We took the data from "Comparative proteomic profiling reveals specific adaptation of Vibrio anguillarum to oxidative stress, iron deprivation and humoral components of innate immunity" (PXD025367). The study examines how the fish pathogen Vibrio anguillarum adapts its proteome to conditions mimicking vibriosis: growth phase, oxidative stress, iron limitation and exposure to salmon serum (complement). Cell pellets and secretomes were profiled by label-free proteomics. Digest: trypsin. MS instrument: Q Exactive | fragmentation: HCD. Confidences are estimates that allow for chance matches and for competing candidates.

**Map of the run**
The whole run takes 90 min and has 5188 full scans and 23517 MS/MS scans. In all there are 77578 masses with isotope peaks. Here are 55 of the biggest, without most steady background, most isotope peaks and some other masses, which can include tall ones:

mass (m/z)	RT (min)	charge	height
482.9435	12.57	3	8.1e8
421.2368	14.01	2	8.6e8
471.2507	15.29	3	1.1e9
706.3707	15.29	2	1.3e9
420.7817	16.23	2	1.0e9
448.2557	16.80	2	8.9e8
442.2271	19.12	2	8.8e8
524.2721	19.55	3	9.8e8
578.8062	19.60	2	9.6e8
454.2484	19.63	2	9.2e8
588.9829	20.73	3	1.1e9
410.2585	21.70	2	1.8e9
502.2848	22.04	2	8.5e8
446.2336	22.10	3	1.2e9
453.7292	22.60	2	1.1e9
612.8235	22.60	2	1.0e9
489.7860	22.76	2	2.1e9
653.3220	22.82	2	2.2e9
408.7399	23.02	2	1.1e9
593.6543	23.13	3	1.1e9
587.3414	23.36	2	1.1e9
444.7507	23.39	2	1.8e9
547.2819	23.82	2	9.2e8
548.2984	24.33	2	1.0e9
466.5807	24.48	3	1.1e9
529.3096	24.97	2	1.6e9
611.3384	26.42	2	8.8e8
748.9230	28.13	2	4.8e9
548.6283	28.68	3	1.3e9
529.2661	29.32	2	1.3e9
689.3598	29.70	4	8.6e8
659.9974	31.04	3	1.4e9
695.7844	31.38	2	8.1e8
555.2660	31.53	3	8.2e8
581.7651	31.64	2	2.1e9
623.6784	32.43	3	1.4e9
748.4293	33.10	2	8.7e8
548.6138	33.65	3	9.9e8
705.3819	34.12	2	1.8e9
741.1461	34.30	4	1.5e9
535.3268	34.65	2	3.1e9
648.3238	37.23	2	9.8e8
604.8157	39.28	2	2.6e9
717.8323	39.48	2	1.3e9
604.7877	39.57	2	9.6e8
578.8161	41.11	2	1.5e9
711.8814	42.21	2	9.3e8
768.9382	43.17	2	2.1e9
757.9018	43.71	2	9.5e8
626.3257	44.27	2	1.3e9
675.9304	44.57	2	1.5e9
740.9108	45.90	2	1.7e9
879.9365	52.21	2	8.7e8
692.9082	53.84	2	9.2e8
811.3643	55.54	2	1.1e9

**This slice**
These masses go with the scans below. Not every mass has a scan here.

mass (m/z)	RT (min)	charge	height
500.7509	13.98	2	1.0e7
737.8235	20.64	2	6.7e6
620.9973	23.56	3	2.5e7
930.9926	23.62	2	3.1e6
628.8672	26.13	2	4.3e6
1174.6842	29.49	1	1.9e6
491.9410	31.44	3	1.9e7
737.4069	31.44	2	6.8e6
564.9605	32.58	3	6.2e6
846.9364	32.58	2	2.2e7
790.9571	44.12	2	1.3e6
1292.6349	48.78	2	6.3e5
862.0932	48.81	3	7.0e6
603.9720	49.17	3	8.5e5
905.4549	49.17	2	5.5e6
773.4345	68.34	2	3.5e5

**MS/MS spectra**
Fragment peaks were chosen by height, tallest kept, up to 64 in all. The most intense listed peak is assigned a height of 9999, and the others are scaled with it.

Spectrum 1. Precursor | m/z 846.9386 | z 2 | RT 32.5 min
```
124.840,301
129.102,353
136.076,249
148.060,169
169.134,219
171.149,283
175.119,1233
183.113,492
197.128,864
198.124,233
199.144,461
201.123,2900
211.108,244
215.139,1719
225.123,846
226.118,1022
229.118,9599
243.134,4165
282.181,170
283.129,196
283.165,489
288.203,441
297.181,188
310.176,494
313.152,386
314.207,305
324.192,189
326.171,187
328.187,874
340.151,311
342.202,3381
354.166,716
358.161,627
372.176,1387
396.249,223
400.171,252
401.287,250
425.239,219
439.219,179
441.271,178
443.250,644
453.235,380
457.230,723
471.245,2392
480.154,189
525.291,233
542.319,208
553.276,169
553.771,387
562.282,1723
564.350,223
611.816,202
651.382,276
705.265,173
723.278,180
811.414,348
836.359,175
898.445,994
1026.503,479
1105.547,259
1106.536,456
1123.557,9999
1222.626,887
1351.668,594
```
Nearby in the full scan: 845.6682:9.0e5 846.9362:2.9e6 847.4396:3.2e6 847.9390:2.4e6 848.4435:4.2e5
Peak assignments:
y1	175.119
y2	288.203
y3	401.287
y4	564.350
y5	651.382
y6	811.414
y7	898.445
y8	1026.503
y9	1123.557
y9^2	562.282
y10	1222.626
y10^2	611.816
y11	1351.668
b2	229.118
b3	342.202
b4	471.245
y9-H2O	1105.547
y9-NH3	1106.536
y9-H2O^2	553.276
y9-NH3^2	553.771
b2-H2O	211.108
b3-H2O	324.192
b4-H2O	453.235
a2	201.123
a3	314.207
a4	443.250
int(VP-CO)	169.134
int(VP)	197.128
int(PQ-CO)	198.124
int(EI-CO)	215.139
int(EI-H2O)	225.123
int(PQ)	226.118
int(EI)	243.134
int(PQS)	313.152
int(EVP)	326.171
int(EIE-H2O)	354.166
int(EIE)	372.176
int(PQSC(cam)SY)	723.278
immonium Y	136.076
Suggested sequence: VEIEVPQSC(cam)SYILR
Assignment confidence: 99%

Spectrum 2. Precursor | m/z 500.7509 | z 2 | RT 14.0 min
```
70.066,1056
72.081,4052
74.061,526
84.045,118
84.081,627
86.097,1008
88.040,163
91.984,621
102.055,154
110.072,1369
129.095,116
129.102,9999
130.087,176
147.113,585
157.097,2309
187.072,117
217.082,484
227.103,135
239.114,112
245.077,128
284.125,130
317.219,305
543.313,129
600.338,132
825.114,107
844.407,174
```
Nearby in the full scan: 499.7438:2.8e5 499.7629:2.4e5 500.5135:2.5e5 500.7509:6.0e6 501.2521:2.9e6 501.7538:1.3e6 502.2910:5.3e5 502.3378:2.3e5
Peak assignments:
y1	147.113
y3	317.219
y5	543.313
y6	600.338
y8	844.407
b2	157.097
y1-NH3	130.087
a2	129.102
int(EG)	187.072
int(DE-CO)	217.082
int(PE)	227.103
int(DE)	245.077
int(EGP)	284.125
immonium P	70.066
immonium V	72.081
immonium E-H2O	84.045
immonium K-NH3	84.081
immonium L/I	86.097
immonium D	88.040
immonium E	102.055
Suggested sequence: GVDEGPEGLK
Assignment confidence: 99%

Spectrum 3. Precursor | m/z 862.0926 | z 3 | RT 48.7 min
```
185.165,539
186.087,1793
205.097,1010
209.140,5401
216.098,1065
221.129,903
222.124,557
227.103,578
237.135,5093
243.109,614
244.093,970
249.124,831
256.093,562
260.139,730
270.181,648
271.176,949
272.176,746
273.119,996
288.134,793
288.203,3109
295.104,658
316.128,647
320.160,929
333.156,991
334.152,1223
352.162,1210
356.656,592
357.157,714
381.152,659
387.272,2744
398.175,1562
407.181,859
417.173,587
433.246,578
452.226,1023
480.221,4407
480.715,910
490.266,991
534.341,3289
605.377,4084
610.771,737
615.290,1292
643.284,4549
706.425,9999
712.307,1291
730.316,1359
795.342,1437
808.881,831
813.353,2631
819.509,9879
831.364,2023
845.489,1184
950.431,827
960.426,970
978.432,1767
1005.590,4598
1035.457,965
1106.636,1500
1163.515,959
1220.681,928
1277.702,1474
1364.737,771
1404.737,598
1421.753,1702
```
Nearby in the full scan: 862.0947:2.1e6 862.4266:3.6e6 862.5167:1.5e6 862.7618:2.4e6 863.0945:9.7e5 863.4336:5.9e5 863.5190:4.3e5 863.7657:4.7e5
Peak assignments:
y2	288.203
y3	387.272
y4	534.341
y5	605.377
y6	706.425
y7	819.509
y8	1005.590
y9	1106.636
y10	1220.681
y11	1277.702
y12	1364.737
y13	1421.753
b2	237.135
b3	352.162
b4^2	205.097
b5	480.221
b6	643.284
b7	730.316
b8	831.364
b9	978.432
b10	1035.457
b11	1163.515
b12^2	610.771
y2-NH3	271.176
y13-NH3	1404.737
b3-H2O	334.152
b7-H2O	712.307
b7-H2O^2	356.656
b8-H2O	813.353
b8-H2O^2	407.181
b9-H2O	960.426
b9-H2O^2	480.715
a2	209.140
a5	452.226
a6	615.290
int(GQ)	186.087
int(NT)	216.098
int(TF-CO)	221.129
int(GQG)	243.109
int(DGA)	244.093
int(TF)	249.124
int(TW-CO)	260.139
int(QGS)	273.119
int(TW)	288.134
int(GSGN)	316.128
int(TAF)	320.160
int(FGQ)	333.156
int(LTAF)	433.246
Suggested sequence: HVDGAYSTFGQGSGNTWLTAFVLR
Assignment confidence: 99%

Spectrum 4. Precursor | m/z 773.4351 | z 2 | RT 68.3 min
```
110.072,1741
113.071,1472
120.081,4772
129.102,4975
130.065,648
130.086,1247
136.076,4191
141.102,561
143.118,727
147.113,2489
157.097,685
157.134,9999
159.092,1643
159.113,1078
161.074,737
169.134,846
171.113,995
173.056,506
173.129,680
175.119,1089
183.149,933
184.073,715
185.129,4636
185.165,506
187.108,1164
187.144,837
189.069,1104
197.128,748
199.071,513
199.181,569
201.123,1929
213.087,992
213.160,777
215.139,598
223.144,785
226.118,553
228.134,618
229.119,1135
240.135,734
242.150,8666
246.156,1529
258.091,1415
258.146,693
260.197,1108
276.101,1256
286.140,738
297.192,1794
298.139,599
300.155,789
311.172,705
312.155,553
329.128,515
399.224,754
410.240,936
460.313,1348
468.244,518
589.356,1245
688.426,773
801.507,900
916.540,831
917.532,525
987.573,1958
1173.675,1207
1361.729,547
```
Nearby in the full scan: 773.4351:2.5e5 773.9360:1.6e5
Peak assignments:
y1	147.113
y2	260.197
y4	460.313
y5	589.356
y6	688.426
y7	801.507
y8	916.540
y9	987.573
y11	1173.675
y13	1361.729
b2	185.129
b3	242.150
y1-H2O	129.102
y1-NH3	130.086
a2	157.134
int(SVA-H2O)	240.135
int(GMS-H2O)	258.091
int(SVA)	258.146
int(GMS)	276.101
int(VAD)	286.140
int(ADL)	300.155
int(VADL)	399.224
Suggested sequence: AIGMSVADLVESILK
Assignment confidence: 99%

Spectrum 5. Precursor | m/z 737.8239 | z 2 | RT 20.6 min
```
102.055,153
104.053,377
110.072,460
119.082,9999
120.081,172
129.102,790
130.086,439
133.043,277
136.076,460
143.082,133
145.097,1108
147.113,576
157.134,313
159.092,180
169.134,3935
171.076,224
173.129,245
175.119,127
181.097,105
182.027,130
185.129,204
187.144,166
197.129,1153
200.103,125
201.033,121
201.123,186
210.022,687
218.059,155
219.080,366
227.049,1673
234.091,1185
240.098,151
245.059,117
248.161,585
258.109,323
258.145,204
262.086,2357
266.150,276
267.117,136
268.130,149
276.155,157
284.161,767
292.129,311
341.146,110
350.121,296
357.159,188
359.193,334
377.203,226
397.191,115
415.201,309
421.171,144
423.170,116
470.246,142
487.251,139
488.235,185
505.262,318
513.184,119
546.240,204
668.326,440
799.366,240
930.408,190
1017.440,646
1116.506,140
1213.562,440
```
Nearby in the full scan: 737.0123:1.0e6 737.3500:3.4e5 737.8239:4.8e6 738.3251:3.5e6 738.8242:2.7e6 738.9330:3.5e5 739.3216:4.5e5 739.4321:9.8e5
Peak assignments:
y1	147.113
y2	248.161
y3	377.203
y4	505.262
y5	668.326
y6	799.366
y7	930.408
y8	1017.440
y9	1116.506
y10	1213.562
b2	262.086
y1-H2O	129.102
y1-NH3	130.086
y3-H2O	359.193
y4-H2O	487.251
y4-NH3	488.235
a2	234.091
int(PVS-H2O)	266.150
int(PVS)	284.161
int(SMM)	350.121
int(C(cam)PV)	357.159
int(PVSM)	415.201
int(YQE)	421.171
int(MYQ)	423.170
int(SMMY)	513.184
int(PVSMM)	546.240
immonium E	102.055
immonium M	104.053
immonium C(cam)	133.043
immonium Y	136.076
Suggested sequence: TC(cam)PVSMMYQETK
Assignment confidence: 99%

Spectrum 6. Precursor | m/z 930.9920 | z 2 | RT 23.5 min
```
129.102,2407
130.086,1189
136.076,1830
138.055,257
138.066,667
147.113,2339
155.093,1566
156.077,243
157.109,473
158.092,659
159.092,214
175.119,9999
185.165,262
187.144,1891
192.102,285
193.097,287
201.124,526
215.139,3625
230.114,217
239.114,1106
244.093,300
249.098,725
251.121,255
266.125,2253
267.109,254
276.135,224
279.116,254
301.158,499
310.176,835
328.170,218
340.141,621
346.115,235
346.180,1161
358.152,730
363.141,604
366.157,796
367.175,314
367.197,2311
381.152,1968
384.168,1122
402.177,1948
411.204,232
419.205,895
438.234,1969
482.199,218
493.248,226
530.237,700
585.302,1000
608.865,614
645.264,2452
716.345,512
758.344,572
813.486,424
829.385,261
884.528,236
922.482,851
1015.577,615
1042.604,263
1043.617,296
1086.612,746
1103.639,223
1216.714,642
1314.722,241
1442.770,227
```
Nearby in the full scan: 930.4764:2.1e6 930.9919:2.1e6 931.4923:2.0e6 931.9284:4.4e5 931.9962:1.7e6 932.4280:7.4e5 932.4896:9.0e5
Peak assignments:
y1	175.119
y10	1103.639
y11	1216.714
y11^2	608.865
b3	402.177
b4	530.237
b5	645.264
b6	758.344
b7	829.385
y1-H2O	157.109
y1-NH3	158.092
y7-NH3	813.486
y8-NH3	884.528
y9-NH3	1015.577
y10-NH3	1086.612
y12-NH3	1314.722
y13-NH3	1442.770
b3-H2O	384.168
precursor-NH3^2	922.482
int(THQ)	367.175
int(HQD)	381.152
int(THQD)	482.199
immonium Y	136.076
Suggested sequence: YTHQDIAMATITALRR
Assignment confidence: 90%

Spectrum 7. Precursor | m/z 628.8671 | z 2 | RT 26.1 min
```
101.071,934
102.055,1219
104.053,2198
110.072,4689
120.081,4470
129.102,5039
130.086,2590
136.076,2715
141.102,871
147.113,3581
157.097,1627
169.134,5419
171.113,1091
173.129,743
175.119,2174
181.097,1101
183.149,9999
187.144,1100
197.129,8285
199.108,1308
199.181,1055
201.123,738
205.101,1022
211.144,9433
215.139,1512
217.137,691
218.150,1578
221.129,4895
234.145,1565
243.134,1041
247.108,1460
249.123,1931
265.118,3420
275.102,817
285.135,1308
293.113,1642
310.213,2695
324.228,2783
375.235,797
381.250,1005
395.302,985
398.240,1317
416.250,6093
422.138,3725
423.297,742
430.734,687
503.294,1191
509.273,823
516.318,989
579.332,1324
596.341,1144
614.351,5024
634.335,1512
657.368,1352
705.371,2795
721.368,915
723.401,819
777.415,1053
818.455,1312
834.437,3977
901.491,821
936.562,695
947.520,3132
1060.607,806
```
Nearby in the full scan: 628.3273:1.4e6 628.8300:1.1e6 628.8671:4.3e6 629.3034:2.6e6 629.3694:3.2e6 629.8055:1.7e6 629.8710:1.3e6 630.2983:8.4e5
Peak assignments:
y1	147.113
y2	218.150
y4	416.250
y6	614.351
y7	777.415
y8	834.437
y9	947.520
y10	1060.607
y11^2	579.332
b2	197.129
b3	310.213
b4	423.297
y1-H2O	129.102
y1-NH3	130.086
y2-NH3	201.123
y4-H2O	398.240
y6-H2O	596.341
a2	169.134
a4	395.302
int(PLL)	324.228
int(PLLG)	381.250
immonium Y	136.076
Suggested sequence: VPLLGYPTPTAK
Assignment confidence: 99%
Looks chimeric with: EYM(ox)IAMQSLR [z=2] - y1 175.119, b2 293.113, y3 375.235, y4 503.294, y5 634.335, y6 705.371, y7 818.455

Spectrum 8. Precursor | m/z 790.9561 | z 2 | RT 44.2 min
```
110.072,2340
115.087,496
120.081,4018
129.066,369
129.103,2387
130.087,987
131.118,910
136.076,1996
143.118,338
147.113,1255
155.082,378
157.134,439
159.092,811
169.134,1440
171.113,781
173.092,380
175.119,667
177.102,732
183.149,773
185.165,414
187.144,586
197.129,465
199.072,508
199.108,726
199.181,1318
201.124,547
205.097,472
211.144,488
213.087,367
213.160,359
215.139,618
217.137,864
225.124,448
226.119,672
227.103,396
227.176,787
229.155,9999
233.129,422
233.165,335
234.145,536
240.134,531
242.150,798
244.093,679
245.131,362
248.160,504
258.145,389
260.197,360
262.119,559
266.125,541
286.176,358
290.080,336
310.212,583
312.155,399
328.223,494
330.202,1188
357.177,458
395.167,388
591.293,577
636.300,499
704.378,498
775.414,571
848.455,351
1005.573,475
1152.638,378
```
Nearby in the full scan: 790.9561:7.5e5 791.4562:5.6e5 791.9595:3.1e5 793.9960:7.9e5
Peak assignments:
y2	229.155
y3	330.202
b2	227.176
b3	328.223
b9	1005.573
b10	1152.638
y2-H2O	211.144
b3-H2O	310.212
a2	199.181
int(TLA)	286.176
int(EHQ)	395.167
immonium H	110.072
immonium F	120.081
Suggested sequence: ILTLAVEHQFVTPL
Assignment confidence: 65%
Also possible: another sequence or form [35%]

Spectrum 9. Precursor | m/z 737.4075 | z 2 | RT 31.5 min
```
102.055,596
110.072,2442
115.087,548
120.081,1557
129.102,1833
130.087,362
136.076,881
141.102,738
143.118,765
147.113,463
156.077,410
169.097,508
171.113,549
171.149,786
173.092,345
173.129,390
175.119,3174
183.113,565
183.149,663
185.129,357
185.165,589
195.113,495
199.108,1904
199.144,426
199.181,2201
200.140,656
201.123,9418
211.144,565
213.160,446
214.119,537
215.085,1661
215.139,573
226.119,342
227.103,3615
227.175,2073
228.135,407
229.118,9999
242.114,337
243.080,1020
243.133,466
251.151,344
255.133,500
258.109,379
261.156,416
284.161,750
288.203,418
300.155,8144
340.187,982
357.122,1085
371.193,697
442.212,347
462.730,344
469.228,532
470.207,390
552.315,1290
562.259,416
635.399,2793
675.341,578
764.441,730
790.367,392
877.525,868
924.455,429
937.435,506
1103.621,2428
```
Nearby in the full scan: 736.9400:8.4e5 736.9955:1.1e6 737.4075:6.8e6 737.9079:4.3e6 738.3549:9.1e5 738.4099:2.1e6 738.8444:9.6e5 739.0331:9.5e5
Peak assignments:
y1	175.119
y2	288.203
y5	635.399
y6	764.441
y7	877.525
y9	1103.621
y9^2	552.315
b2	229.118
b3	300.155
b4	371.193
a2	201.123
int(AP-CO)	141.102
int(AP)	169.097
int(PL-CO)	183.149
int(IA)	185.129
int(PE-CO)	199.108
int(PL)	211.144
int(EL-CO)	215.139
int(PE)	227.103
int(EL)	243.133
int(LH)	251.151
int(PEL)	340.187
int(PELE)	469.228
immonium E	102.055
immonium H	110.072
Suggested sequence: DIAAPELEPLHLR
Assignment confidence: 99%

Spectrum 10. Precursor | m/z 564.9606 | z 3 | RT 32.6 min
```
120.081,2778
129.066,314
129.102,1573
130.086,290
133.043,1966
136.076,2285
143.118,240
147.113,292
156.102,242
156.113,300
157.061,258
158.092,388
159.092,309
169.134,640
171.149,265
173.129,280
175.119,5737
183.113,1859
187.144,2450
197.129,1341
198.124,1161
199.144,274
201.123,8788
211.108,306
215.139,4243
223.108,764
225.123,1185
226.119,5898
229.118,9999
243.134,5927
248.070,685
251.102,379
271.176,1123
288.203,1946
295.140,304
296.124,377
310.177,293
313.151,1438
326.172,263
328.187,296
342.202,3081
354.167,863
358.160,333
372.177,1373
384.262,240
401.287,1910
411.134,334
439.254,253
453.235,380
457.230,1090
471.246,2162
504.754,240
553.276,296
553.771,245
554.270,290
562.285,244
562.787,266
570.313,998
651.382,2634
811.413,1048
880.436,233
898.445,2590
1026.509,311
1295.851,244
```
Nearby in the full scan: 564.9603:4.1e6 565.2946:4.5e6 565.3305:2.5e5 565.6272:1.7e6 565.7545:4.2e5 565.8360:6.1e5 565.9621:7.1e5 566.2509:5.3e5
The same neutral mass as scan 1, at another charge and at about the same time. Recurring here: that scan's y1, y2, y3, y5, y6, y7, y8 and y9^2.
Peak assignments:
y1	175.119
y2	288.203
y3	401.287
y5	651.382
y6	811.413
y7	898.445
y8	1026.509
y9^2	562.285
b2	229.118
b3	342.202
b4	471.246
b5	570.313
y1-NH3	158.092
y2-NH3	271.176
y3-NH3	384.262
y7-H2O	880.436
y8-H2O^2	504.754
y9-H2O^2	553.276
y9-NH3^2	553.771
b2-H2O	211.108
b4-H2O	453.235
a2	201.123
int(VP-CO)	169.134
int(VP)	197.129
int(PQ-CO)	198.124
int(EI-CO)	215.139
int(SY-CO)	223.108
int(EI-H2O)	225.123
int(PQ)	226.119
int(EI)	243.134
int(SC(cam))	248.070
int(SY)	251.102
int(PQS-H2O)	295.140
int(PQS)	313.151
int(EVP)	326.172
int(EIE-H2O)	354.167
int(EIE)	372.177
int(C(cam)SY)	411.134
int(IEVP)	439.254
immonium C(cam)	133.043
immonium Y	136.076
y9-NH3^2 iso1	554.270
y9^2 iso1	562.787
Suggested sequence: VEIEVPQSC(cam)SYILR
Assignment confidence: 99%

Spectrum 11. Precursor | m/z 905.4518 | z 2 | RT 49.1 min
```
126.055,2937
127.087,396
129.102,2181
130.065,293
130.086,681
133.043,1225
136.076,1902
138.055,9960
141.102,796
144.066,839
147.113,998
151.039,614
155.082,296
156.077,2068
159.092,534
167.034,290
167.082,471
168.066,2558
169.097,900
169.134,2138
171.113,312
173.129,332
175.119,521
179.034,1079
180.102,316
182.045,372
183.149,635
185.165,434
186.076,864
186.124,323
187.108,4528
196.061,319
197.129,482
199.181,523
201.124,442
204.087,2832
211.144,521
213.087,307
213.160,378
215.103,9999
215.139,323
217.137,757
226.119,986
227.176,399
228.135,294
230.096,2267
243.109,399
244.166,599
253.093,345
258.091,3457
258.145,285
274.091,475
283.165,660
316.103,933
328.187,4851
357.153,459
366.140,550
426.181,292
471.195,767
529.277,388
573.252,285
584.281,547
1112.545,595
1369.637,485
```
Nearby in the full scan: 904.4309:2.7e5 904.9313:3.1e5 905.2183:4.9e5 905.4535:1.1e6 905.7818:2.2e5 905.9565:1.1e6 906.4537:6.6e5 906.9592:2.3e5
Peak assignments:
y1	156.077
y2	243.109
y4	357.153
y5	471.195
y6	584.281
y11	1112.545
y13	1369.637
b2	215.103
b3	328.187
a2	187.108
int(PC(cam)PA)	426.181
int(PAFNV)	529.277
int(PC(cam)PAF)	573.252
immonium C(cam)	133.043
Suggested sequence: DVILPC(cam)PAFNVINGGSH
Assignment confidence: 99%

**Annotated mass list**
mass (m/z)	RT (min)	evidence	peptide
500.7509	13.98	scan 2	GVDEGPEGLK
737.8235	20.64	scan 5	TC(cam)PVSMMYQETK
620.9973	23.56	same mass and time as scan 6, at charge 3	YTHQDIAMATITALRR
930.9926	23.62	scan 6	YTHQDIAMATITALRR
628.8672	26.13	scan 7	VPLLGYPTPTAK
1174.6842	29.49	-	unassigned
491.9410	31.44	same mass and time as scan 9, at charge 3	DIAAPELEPLHLR
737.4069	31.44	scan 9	DIAAPELEPLHLR
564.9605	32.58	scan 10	VEIEVPQSC(cam)SYILR
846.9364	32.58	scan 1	VEIEVPQSC(cam)SYILR
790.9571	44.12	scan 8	ILTLAVEHQFVTPL (uncertain)
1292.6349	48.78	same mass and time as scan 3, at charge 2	HVDGAYSTFGQGSGNTWLTAFVLR
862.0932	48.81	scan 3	HVDGAYSTFGQGSGNTWLTAFVLR
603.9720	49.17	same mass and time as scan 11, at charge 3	DVILPC(cam)PAFNVINGGSH
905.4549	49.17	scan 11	DVILPC(cam)PAFNVINGGSH
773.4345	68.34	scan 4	AIGMSVADLVESILK